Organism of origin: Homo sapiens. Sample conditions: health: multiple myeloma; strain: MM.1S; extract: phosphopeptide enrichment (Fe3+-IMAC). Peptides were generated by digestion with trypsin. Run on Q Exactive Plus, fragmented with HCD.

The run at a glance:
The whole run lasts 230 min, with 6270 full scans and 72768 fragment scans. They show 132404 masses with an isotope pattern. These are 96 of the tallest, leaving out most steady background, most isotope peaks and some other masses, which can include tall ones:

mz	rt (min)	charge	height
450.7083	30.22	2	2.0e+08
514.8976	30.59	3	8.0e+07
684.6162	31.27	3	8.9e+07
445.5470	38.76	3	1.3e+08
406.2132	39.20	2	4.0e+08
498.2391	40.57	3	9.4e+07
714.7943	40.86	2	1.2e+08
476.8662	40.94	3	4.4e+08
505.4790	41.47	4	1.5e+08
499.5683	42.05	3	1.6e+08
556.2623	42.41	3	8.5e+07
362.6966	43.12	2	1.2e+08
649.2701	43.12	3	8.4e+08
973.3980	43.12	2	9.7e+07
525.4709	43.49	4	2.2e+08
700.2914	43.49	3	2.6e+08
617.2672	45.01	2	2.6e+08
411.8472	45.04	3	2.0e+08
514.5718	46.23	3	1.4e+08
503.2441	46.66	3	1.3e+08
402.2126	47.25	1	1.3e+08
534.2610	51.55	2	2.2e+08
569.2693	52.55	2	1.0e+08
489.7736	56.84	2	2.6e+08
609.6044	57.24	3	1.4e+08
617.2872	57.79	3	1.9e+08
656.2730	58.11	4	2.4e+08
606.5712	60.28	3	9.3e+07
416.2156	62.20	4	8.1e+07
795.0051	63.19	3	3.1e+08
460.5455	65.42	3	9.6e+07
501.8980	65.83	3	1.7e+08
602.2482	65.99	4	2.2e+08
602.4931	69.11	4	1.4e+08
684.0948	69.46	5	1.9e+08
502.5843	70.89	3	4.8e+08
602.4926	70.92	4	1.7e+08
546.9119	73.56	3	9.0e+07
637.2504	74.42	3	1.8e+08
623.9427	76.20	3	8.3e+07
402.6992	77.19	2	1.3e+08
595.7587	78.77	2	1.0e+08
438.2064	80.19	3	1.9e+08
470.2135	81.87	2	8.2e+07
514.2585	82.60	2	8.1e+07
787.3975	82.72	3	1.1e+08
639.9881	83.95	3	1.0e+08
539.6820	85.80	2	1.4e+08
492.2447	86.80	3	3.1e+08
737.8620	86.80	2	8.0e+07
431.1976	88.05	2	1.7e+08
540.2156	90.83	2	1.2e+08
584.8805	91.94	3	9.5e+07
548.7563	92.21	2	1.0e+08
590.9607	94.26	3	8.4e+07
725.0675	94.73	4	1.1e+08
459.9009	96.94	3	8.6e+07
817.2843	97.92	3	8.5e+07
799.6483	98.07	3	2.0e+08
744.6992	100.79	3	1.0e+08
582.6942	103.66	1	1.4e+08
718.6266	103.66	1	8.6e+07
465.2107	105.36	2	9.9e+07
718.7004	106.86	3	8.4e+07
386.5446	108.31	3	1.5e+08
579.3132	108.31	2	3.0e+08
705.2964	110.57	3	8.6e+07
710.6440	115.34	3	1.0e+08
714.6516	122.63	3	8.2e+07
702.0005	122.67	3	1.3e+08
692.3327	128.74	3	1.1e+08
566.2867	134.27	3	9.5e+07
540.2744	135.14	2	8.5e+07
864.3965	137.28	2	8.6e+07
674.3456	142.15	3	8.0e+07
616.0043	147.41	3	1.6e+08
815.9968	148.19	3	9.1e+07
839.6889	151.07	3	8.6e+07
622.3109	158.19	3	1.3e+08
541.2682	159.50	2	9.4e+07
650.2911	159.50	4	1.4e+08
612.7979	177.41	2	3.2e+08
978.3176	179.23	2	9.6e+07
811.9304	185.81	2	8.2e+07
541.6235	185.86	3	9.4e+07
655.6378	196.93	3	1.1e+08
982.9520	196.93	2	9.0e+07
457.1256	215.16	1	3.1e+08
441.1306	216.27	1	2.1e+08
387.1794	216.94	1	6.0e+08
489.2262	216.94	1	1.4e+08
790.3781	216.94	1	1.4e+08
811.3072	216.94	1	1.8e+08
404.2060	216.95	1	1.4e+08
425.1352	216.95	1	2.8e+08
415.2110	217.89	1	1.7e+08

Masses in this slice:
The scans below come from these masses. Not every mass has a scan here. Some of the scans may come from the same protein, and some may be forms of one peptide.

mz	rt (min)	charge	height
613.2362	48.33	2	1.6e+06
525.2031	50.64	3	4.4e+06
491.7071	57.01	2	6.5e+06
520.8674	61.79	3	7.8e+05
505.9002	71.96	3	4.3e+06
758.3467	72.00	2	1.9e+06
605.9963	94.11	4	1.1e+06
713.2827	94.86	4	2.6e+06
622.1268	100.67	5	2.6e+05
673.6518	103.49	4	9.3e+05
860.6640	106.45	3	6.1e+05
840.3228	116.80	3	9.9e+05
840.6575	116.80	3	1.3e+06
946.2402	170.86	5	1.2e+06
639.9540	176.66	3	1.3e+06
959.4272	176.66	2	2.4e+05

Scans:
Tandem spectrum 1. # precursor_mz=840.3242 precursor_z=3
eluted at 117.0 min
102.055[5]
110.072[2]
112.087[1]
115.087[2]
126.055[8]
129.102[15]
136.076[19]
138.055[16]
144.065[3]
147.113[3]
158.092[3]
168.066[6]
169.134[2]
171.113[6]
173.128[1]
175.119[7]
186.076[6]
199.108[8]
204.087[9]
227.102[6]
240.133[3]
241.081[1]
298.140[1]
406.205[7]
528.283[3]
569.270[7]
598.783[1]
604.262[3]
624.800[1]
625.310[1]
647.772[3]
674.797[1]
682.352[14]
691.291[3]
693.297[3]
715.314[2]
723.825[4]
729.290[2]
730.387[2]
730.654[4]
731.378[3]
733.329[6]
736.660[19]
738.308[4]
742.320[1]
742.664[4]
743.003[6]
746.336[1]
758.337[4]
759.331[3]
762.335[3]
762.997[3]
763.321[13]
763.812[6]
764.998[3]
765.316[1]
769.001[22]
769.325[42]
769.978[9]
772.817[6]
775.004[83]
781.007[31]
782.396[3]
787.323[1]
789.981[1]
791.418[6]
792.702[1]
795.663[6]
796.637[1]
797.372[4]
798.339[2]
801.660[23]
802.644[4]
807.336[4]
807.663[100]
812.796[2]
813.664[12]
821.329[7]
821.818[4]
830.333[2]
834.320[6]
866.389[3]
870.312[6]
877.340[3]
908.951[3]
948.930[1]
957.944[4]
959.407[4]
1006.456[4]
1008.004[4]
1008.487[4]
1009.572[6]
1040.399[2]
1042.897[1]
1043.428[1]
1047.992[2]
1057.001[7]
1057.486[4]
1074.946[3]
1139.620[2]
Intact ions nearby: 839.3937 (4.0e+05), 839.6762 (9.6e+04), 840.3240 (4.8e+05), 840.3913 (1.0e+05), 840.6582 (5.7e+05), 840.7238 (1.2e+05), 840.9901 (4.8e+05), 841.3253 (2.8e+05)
Proposed peptide: DGYGGSRDS[+79.9663]YSSSRS[+79.9663]DLYSSGR
Chance of being right: 0.55
Next best: DGYGGSRDS[+79.9663]YSSS[+79.9663]RSDLYSSGR - 0.30; DGYGGSRDS[+79.9663]YSS[+79.9663]SRSDLYSSGR - 0.10
Annotation for the leading candidate: 807.663 [p-H3PO4^3] | 136.076 [imm. Y] | 682.352 [y6] | 569.270 [y5] | 406.205 [y4] | 175.119 [y1] | 763.812 [y13-H2O^2] | 772.817 [y13^2] | 870.312 [b16-H3PO4^2] | 834.320 [p-H2O^3] | 807.336 [y14-H3PO4^2] | 723.825 [y13-H3PO4^2] | 797.372 [y7] | 647.772 [y11^2] | 693.297 [b7] | 877.340 [b9-H3PO4] | 604.262 [y10^2] | 866.389 [y8-H3PO4] | 158.092 [y1-NH3] | 691.291 [y12^2] | 812.796 [b15-H3PO4^2] | 1040.399 [b10-H3PO4] | 598.783 [y11-H3PO4^2] | 1043.428 [y19-H3PO4^2] | 112.087 [imm. R-NH3]

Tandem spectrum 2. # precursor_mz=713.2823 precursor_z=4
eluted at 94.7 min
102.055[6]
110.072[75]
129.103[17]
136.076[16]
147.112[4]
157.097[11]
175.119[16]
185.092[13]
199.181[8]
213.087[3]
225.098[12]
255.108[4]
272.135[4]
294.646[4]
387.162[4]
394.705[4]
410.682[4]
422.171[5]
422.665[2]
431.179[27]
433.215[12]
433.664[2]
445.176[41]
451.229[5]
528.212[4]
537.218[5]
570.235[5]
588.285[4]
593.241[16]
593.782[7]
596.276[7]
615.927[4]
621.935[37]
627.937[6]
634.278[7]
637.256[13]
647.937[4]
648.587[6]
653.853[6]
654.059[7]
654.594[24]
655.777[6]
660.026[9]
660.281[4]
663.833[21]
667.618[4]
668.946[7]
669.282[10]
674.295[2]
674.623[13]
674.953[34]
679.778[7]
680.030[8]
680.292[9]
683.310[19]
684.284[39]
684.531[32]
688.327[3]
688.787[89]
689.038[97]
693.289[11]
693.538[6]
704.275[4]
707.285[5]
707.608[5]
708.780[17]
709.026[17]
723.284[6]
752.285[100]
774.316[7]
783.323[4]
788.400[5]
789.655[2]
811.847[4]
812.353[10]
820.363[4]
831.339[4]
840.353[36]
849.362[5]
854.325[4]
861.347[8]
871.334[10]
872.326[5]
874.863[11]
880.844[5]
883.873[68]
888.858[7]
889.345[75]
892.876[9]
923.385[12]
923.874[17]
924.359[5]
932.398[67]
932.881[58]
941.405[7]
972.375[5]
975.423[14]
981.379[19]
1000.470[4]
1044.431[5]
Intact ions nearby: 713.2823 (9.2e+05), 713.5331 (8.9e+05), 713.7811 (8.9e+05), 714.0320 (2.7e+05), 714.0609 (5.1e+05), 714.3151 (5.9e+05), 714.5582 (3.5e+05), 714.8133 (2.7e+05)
Proposed peptide: DRDYSDHPSGGSYRDS[+79.9663]YESYGNSR
Chance of being right: 0.75
Next best: DRDYSDHPSGGS[+79.9663]YRDSYESYGNSR - 0.20
Annotation for the leading candidate: 752.285 [b6] | 689.038 [p-H3PO4^4 iso1] | 688.787 [p-H3PO4^4] | 889.345 [b7] | 110.072 [imm. H] | 883.873 [y16-H3PO4^2] | 932.398 [y17-H3PO4^2] | 445.176 [b7^2] | 840.353 [y15-H3PO4^2] | 654.594 [y17^3] | 981.379 [y17^2] | 683.310 [y6] | 709.026 [p-NH3^4] | 708.780 [p-H2O^4] | 136.076 [imm. Y] | 175.119 [y1] | 975.423 [y8] | 185.092 [int. PS] | 637.256 [b5] | 433.215 [y4] | 157.097 [int. PS-CO] | 812.353 [y7] | 871.334 [b7-H2O] | 861.347 [a7] | 596.276 [y5] | 102.055 [imm. E] | 570.235 [b15^3] | 872.326 [b7-NH3] | 1044.431 [y9-H3PO4] | 537.218 [b9^2] | 972.375 [y17-H2O^2] | 272.135 [b2] | 255.108 [b2-NH3] | 387.162 [b3] | 528.212 [b9-H2O^2] | 811.847 [y14-H3PO4^2]

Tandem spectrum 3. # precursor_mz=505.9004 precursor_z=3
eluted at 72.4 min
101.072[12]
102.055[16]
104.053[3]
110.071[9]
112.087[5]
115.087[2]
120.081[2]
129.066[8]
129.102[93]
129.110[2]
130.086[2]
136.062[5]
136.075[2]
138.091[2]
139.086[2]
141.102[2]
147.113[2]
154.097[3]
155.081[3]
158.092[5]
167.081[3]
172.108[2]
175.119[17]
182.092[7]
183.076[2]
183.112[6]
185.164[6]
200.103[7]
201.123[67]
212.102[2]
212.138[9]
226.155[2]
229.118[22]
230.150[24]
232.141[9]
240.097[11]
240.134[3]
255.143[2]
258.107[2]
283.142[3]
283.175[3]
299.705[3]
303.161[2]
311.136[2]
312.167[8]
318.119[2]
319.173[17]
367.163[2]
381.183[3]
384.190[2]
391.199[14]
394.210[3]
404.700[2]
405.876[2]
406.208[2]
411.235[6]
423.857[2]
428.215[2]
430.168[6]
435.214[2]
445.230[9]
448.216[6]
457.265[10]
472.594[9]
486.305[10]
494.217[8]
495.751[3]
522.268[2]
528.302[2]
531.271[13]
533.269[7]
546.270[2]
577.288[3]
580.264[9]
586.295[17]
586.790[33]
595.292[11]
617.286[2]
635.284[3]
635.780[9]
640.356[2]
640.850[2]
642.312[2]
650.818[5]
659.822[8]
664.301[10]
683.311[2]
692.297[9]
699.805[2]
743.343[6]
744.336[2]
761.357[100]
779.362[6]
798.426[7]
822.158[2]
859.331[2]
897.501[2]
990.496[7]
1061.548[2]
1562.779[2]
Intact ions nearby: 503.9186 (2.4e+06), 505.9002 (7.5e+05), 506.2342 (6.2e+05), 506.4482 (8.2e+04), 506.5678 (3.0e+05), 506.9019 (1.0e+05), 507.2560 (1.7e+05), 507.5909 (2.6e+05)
Proposed peptide: VEQATKPS[+79.9663]FESGR
Chance of being right: 0.99
Next best: none in contention
Annotation: 761.357 [y7-H3PO4] | 201.123 [a2] | 230.150 [int. TK] | 229.118 [b2] | 319.173 [y3] | 175.119 [y1] | 102.055 [imm. E] | 531.271 [y10-H3PO4^2] | 101.072 [imm. Q] | 240.097 [int. EQ-H2O] | 664.301 [y6-H3PO4] | 635.780 [y11-NH3^2] | 580.264 [y10^2] | 212.138 [int. TK-H2O] | 445.230 [y8-H3PO4^2] | 232.141 [y2] | 494.217 [y8^2] | 659.822 [y12-H3PO4^2] | 200.103 [int. QA] | 990.496 [y9-H3PO4] | 448.216 [y4] | 430.168 [y7^2] | 158.092 [y1-NH3] | 112.087 [imm. R-NH3] | 495.751 [y9-H3PO4^2] | 635.284 [y11-H2O^2] | 381.183 [y7-H3PO4^2] | 859.331 [y7] | 172.108 [int. QA-CO] | 258.107 [int. EQ] | 120.081 [imm. F] | 1061.548 [y10-H3PO4] | 226.155 [int. KP] | 699.805 [y12-H2O^2] | 428.215 [b4]

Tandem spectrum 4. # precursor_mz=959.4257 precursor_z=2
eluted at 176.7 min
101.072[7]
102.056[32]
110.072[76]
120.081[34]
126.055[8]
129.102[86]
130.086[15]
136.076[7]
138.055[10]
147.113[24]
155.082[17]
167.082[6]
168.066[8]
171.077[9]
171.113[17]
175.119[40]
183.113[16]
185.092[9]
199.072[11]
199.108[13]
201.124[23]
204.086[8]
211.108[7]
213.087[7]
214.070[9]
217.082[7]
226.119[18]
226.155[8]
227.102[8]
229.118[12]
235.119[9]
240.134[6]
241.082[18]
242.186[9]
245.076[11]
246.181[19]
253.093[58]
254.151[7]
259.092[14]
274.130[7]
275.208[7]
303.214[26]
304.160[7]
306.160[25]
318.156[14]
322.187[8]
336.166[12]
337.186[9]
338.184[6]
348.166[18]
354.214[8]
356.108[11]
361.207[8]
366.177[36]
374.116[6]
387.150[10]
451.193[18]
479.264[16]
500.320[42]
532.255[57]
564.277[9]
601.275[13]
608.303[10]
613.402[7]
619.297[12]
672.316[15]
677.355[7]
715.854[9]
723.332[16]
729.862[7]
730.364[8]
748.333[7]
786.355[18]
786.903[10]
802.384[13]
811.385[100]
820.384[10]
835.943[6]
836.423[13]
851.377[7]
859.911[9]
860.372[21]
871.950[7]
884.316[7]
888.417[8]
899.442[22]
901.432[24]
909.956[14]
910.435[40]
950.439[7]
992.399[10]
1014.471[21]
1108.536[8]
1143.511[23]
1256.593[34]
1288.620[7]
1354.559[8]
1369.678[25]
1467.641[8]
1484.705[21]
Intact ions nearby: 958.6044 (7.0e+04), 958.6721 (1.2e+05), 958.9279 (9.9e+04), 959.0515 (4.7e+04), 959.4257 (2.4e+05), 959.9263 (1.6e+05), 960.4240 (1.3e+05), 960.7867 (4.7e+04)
Proposed peptide: TPHDILEDINAS[+79.9663]PEMR
Chance of being right: 0.99
Next best: none in contention
Annotation: 811.385 [y14-H3PO4^2] | 110.072 [imm. H] | 253.093 [int. HD] | 532.255 [y4] | 175.119 [y1] | 910.435 [p-H3PO4^2] | 366.177 [int. HDI] | 1256.593 [y11-H3PO4] | 102.056 [imm. E] | 306.160 [y2] | 1369.678 [y12-H3PO4] | 1143.511 [y10-H3PO4] | 201.124 [int. DI-CO] | 899.442 [y8-H3PO4] | 1014.471 [y9-H3PO4] | 860.372 [y14^2] | 1484.705 [y13-H3PO4] | 786.355 [y7-H3PO4] | 451.193 [b4] | 171.113 [a2] | 479.264 [int. HDIL] | 672.316 [y6-H3PO4] | 318.156 [b3-H2O] | 199.108 [b2] | 601.275 [y5-H3PO4] | 336.166 [b3] | 229.118 [int. DI] | 245.076 [int. ED] | 235.119 [int. PH] | 859.911 [y15-H3PO4^2] | 564.277 [b5] | 227.102 [int. PE] | 1354.559 [y11] | 1467.641 [y12] | 1288.620 [b12-H3PO4] | 677.355 [b6] | 851.377 [y14-H2O^2] | 217.082 [int. ED-CO]

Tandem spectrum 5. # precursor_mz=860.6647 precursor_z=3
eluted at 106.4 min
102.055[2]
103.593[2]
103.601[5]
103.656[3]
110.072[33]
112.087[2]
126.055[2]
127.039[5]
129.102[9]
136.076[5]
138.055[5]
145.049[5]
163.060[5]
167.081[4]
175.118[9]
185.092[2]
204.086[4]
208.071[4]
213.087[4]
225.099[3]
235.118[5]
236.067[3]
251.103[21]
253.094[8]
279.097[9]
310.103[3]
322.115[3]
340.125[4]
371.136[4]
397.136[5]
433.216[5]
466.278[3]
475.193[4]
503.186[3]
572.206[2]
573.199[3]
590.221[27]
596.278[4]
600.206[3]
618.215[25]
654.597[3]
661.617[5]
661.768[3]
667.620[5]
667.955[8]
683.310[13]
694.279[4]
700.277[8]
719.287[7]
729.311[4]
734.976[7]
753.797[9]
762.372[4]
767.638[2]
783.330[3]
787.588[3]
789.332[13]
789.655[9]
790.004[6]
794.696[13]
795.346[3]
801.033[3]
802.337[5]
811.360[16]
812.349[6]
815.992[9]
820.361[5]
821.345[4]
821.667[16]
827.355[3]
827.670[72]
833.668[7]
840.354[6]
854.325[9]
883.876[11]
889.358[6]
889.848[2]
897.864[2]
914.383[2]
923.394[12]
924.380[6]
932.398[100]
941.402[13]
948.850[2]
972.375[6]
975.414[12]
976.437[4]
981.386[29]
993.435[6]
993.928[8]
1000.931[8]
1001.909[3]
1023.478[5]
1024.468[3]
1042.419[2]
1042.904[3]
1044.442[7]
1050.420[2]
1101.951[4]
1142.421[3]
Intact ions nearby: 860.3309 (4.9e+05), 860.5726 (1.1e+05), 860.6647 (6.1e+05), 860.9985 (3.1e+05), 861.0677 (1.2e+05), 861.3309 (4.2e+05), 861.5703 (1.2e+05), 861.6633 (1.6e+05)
Proposed peptide: DYSDHPSGGSYRDS[+79.9663]YESYGNSR via the M+1 peak
Chance of being right: 0.99
Next best: none in contention
Annotation: 932.398 [y17-H3PO4^2] | 827.670 [p-H3PO4^3] | 110.072 [imm. H] | 981.386 [y17^2] | 590.221 [a5] | 618.215 [b5] | 251.103 [a2] | 683.310 [y6] | 975.414 [y8] | 883.876 [y16-H3PO4^2] | 175.118 [y1] | 279.097 [b2] | 753.797 [b14-H3PO4^2] | 854.325 [p-H2O^3] | 1000.931 [y18-H3PO4^2] | 253.094 [int. DH] | 1044.442 [y9-H3PO4] | 719.287 [b13^2] | 840.354 [y15-H3PO4^2] | 812.349 [y7] | 972.375 [y17-H2O^2] | 235.118 [int. HP] | 136.076 [imm. Y] | 433.216 [y4] | 596.278 [y5] | 340.125 [int. SDH] | 1101.951 [y20-H3PO4^2] | 167.081 [int. PS-H2O] | 783.330 [y13-H3PO4^2] | 600.206 [b5-H2O] | 503.186 [int. YSDH] | 1142.421 [y9] | 322.115 [int. SDH-H2O] | 225.099 [int. DH-CO] | 661.768 [b12^2] | 102.055 [imm. E] | 112.087 [imm. R-NH3] | 185.092 [int. PS] | 948.850 [b16^2]

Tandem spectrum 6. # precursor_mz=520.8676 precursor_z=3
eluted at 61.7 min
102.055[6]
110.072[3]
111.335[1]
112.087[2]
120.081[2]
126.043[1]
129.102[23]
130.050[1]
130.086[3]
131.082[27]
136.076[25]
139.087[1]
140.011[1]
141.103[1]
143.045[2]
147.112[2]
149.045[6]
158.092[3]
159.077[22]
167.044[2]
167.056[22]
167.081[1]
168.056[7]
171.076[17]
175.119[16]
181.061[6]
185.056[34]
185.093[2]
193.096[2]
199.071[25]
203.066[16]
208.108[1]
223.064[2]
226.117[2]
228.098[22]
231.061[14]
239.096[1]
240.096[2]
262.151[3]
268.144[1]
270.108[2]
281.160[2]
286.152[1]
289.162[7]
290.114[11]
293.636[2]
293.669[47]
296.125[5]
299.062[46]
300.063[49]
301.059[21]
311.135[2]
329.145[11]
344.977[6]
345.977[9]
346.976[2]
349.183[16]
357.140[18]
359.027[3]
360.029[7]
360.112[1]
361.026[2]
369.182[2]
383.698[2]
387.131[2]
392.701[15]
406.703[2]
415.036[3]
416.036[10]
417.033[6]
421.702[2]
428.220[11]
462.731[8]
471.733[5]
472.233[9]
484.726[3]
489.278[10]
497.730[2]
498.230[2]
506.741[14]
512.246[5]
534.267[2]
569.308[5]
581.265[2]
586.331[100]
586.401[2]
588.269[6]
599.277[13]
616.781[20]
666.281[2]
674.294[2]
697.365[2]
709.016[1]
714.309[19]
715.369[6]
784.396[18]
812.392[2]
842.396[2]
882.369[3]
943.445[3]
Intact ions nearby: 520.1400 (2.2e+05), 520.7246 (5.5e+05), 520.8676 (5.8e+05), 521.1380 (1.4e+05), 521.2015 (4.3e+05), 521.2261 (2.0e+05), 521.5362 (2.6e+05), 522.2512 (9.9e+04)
Proposed peptide: DDGYS[+79.9663]TKDSYSSR
Chance of being right: 0.98
Next best: none in contention
Annotation: 136.076 [imm. Y] | 616.781 [y11-H3PO4^2] | 714.309 [y6] | 349.183 [y3] | 175.119 [y1] | 203.066 [a2] | 506.741 [y9-H3PO4^2] | 231.061 [b2] | 599.277 [y5] | 588.269 [y10-H3PO4^2] | 512.246 [y4] | 158.092 [y1-NH3] | 943.445 [y8] | 262.151 [y2] | 842.396 [y7] | 674.294 [y12-H3PO4^2] | 112.087 [imm. R-NH3] | 421.702 [y7^2] | 581.265 [y5-H2O]

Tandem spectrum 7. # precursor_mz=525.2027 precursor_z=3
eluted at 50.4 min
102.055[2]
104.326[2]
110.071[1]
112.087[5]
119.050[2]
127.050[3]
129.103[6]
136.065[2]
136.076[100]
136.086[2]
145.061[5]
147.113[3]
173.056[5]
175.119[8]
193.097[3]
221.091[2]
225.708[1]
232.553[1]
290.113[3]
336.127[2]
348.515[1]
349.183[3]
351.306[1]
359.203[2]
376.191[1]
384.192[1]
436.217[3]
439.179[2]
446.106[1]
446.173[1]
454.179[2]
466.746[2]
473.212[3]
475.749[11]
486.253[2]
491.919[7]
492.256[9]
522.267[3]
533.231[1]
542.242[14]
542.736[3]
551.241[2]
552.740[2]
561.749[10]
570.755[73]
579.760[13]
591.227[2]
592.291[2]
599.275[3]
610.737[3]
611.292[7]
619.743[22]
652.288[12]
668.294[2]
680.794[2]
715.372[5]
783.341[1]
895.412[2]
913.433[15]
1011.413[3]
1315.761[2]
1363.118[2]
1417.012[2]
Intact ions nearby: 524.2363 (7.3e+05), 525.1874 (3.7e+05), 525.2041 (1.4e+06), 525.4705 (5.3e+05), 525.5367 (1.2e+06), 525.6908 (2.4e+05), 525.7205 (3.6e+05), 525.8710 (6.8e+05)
Proposed peptide: DGYGGSRDS[+79.9663]YSSSR
Chance of being right: 0.75
Next best: DGYGGS[+79.9663]RDSYSSSR - 0.25
Annotation for the leading candidate: 136.076 [imm. Y] | 570.755 [y11-H3PO4^2] | 619.743 [y11^2] | 542.242 [y10-H3PO4^2] | 652.288 [y12-H3PO4^2] | 175.119 [y1] | 112.087 [imm. R-NH3] | 173.056 [b2] | 145.061 [a2] | 349.183 [y3] | 610.737 [y11-H2O^2] | 436.217 [y4] | 193.097 [int. GY-CO] | 599.275 [y5] | 591.227 [y10^2] | 668.294 [y6-H3PO4] | 439.179 [b9-H3PO4^2] | 221.091 [int. GY] | 680.794 [y13-H3PO4^2]

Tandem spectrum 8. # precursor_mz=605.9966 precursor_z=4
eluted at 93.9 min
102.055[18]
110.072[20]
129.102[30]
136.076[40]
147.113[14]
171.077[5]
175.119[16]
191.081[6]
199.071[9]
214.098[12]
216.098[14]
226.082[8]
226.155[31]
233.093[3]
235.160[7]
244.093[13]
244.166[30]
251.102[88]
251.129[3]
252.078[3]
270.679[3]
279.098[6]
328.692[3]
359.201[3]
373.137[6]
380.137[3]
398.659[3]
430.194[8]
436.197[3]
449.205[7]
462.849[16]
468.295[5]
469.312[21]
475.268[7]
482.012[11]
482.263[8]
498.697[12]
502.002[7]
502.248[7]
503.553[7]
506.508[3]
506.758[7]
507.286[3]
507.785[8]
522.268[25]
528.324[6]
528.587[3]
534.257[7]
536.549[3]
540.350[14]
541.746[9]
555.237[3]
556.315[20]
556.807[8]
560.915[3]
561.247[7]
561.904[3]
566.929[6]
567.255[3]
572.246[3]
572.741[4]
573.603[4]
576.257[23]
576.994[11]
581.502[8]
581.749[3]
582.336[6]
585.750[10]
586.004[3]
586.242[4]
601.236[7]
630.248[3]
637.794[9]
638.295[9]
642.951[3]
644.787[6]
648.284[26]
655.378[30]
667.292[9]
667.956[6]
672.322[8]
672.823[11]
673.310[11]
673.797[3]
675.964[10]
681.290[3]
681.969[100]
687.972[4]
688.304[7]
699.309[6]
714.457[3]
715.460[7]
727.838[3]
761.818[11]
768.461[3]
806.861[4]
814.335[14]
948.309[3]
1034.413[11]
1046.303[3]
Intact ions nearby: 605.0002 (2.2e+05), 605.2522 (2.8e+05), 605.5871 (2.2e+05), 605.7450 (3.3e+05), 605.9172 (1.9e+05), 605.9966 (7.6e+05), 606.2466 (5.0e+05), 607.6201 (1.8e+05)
Proposed peptide: DYTYRDYGHS[+79.9663]SSRDDYPSR via the M+1 peak
Chance of being right: 0.85
Next best: DYTYRDYGHSS[+79.9663]SRDDYPSR via the M+1 peak - 0.05; DYTYRDYGHSSS[+79.9663]RDDYPSR via the M+1 peak - 0.05
Annotation for the leading candidate: 251.102 [a2] | 136.076 [imm. Y] | 522.268 [y4] | 576.257 [y10-H3PO4^2] | 110.072 [imm. H] | 175.119 [y1] | 462.849 [y11^3] | 814.335 [b6] | 1034.413 [b8] | 541.746 [y9^2] | 601.236 [p-H2O^4] | 279.098 [b2] | 699.309 [b5] | 644.787 [y11-H3PO4^2] | 586.242 [b9^2] | 359.201 [y3] | 681.290 [b5-H2O]

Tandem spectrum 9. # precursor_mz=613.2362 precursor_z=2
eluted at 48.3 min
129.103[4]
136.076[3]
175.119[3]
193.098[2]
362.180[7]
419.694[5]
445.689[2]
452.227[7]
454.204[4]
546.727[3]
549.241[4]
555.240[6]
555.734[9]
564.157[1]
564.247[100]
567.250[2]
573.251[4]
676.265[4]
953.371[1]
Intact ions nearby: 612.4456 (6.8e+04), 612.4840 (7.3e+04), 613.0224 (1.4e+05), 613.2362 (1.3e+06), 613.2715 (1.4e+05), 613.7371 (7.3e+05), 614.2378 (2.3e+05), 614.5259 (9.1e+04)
Proposed peptide: GYS[+79.9663]DRDGYGR
Chance of being right: 0.99
Next best: none in contention
Annotation: 564.247 [p-H3PO4^2] | 362.180 [y6^2] | 452.227 [y4] | 419.694 [y7^2] | 454.204 [y8-H3PO4^2] | 676.265 [b6-H3PO4] | 549.241 [y5-H2O] | 175.119 [y1] | 136.076 [imm. Y] | 567.250 [y5] | 193.098 [a2] | 953.371 [b9-H3PO4]

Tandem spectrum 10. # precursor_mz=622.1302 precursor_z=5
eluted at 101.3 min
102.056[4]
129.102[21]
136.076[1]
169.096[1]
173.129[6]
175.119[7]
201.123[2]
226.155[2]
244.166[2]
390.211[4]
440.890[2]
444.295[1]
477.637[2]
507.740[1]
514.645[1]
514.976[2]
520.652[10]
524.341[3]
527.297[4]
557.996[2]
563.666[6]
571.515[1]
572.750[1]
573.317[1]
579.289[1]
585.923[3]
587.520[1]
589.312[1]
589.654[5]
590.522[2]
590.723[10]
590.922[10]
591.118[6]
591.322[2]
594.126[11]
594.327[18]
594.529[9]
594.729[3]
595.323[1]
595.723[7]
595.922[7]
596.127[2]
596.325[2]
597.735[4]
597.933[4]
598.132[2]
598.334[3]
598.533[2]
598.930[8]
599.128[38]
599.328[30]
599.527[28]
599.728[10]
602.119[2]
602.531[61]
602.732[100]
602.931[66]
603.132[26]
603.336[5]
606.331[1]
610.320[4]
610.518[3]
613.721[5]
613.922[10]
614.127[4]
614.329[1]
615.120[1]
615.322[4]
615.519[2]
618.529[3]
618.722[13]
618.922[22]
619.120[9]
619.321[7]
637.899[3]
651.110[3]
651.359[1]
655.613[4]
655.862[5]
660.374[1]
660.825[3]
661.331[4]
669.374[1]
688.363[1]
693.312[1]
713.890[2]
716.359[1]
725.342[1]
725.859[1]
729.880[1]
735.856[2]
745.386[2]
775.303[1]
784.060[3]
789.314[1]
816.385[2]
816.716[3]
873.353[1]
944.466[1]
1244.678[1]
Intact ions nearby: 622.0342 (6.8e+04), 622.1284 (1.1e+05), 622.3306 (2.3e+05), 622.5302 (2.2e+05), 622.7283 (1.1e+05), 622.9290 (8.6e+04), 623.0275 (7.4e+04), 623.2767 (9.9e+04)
Proposed peptide: no reliable match

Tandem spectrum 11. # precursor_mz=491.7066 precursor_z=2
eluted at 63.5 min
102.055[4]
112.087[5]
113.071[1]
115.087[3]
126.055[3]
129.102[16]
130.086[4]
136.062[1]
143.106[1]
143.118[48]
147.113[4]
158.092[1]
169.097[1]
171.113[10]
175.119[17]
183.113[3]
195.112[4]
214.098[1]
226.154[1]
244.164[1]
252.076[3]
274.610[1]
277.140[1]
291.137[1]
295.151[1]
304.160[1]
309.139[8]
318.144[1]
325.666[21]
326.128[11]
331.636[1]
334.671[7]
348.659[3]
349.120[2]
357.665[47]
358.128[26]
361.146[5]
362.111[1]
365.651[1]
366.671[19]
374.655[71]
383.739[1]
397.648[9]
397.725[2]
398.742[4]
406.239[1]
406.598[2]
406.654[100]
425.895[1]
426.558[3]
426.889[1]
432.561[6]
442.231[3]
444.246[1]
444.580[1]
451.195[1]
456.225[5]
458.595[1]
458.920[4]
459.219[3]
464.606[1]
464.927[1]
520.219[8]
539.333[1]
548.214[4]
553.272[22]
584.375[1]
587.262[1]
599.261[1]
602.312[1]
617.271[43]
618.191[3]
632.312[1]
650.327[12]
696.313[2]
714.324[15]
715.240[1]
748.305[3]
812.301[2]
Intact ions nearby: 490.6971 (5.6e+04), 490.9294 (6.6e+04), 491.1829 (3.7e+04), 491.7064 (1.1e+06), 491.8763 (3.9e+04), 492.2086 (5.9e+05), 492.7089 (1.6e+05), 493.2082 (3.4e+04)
Proposed peptide: GLPPS[+79.9663]M[+15.9949]ER
Chance of being right: 0.99
Next best: none in contention
Annotation: 406.654 [y6^2] | 374.655 [y6-CH4SO^2] | 143.118 [a2] | 357.665 [y6-H3PO4^2] | 617.271 [y5-H3PO4] | 358.128 [y5^2] | 175.119 [y1] | 714.324 [y6-H3PO4] | 326.128 [y5-CH4SO^2] | 171.113 [b2] | 397.648 [y6-H2O^2] | 520.219 [y4-H3PO4] | 309.139 [y5-H3PO4^2] | 112.087 [imm. R-NH3] | 195.112 [int. PP] | 102.055 [imm. E] | 748.305 [y6-CH4SO] | 618.191 [y4] | 349.120 [y5-H2O^2] | 812.301 [y6] | 304.160 [y2] | 362.111 [int. PPS[+79.9663]] | 451.195 [y3] | 158.092 [y1-NH3]

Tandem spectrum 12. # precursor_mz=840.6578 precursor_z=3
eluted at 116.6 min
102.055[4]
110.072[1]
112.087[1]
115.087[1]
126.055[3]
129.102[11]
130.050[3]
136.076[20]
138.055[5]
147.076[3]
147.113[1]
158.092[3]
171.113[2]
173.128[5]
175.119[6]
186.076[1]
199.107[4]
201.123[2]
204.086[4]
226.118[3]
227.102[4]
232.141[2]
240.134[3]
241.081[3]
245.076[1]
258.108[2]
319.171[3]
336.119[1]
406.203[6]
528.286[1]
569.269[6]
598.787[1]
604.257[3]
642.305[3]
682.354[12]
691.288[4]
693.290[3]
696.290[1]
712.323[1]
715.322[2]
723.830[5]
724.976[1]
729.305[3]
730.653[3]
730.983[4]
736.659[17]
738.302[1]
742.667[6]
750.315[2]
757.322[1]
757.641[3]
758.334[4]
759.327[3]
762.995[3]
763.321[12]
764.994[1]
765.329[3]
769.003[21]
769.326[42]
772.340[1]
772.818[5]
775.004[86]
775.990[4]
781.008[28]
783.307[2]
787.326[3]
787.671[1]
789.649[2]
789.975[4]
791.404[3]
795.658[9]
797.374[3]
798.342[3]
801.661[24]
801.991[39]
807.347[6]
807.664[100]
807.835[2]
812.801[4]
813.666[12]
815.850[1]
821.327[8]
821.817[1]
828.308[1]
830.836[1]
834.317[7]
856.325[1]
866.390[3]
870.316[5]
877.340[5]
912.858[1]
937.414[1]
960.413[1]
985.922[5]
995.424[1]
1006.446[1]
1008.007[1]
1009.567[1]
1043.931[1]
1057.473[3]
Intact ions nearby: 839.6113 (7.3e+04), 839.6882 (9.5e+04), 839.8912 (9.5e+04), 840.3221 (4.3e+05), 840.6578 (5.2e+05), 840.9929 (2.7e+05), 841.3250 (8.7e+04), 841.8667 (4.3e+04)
Proposed peptide: DGYGGSRDS[+79.9663]YSSSRS[+79.9663]DLYSSGR via the M+1 peak
Chance of being right: 0.85
Next best: DGYGGSRDS[+79.9663]YSSS[+79.9663]RSDLYSSGR via the M+1 peak - 0.10
Annotation for the leading candidate: 807.664 [p-H3PO4^3] | 136.076 [imm. Y] | 682.354 [y6] | 834.317 [p-H2O^3] | 569.269 [y5] | 175.119 [y1] | 807.347 [y14-H3PO4^2] | 406.203 [y4] | 877.340 [b9-H3PO4] | 772.818 [y13^2] | 723.830 [y13-H3PO4^2] | 870.316 [b16-H3PO4^2] | 812.801 [b15-H3PO4^2] | 691.288 [y12^2] | 729.305 [b14-H3PO4^2] | 866.390 [y8-H3PO4] | 642.305 [y12-H3PO4^2] | 797.374 [y7] | 319.171 [y3] | 158.092 [y1-NH3] | 604.257 [y10^2] | 693.290 [b7] | 232.141 [y2] | 112.087 [imm. R-NH3] | 598.787 [y11-H3PO4^2] | 856.325 [y14^2] | 336.119 [b3]

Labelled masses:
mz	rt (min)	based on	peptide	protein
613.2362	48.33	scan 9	GYS[+79.9663]DRDGYGR	RBMX
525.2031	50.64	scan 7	DGYGGSRDS[+79.9663]YSSSR (site uncertain)	RBMX (or a close relative)
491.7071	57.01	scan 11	GLPPS[+79.9663]M[+15.9949]ER	RBMX
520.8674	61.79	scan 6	DDGYS[+79.9663]TKDSYSSR	RBMX (or a close relative)
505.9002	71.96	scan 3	VEQATKPS[+79.9663]FESGR	RBMX
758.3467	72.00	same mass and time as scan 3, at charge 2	VEQATKPS[+79.9663]FESGR	RBMX
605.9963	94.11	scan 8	DYTYRDYGHS[+79.9663]SSRDDYPSR via the M+1 peak (site uncertain)	RBMX (or a close relative)
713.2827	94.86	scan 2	DRDYSDHPSGGSYRDS[+79.9663]YESYGNSR (site uncertain)	RBMX (or a close relative)
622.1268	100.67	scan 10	unassigned	-
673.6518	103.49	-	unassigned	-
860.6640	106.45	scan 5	DYSDHPSGGSYRDS[+79.9663]YESYGNSR via the M+1 peak	RBMX (or a close relative)
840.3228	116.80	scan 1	DGYGGSRDS[+79.9663]YSSSRS[+79.9663]DLYSSGR (site uncertain)	RBMX
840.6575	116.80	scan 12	DGYGGSRDS[+79.9663]YSSSRS[+79.9663]DLYSSGR via the M+1 peak (site uncertain)	RBMX
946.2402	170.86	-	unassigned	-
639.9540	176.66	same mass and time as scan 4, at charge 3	TPHDILEDINAS[+79.9663]PEMR	NCOA3
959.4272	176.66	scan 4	TPHDILEDINAS[+79.9663]PEMR	NCOA3

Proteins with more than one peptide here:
- Scans 1, 2, 3, 5, 6, 7, 8, 9, 11 and 12: 9 peptides of RNA-binding motif protein, X chromosome (RBMX, P38159). These scans cover residues 81-93, 211-223, 240-292, 318-339 and 348-355 of its 391 residues. 5 of the peptides could also come from a close relative.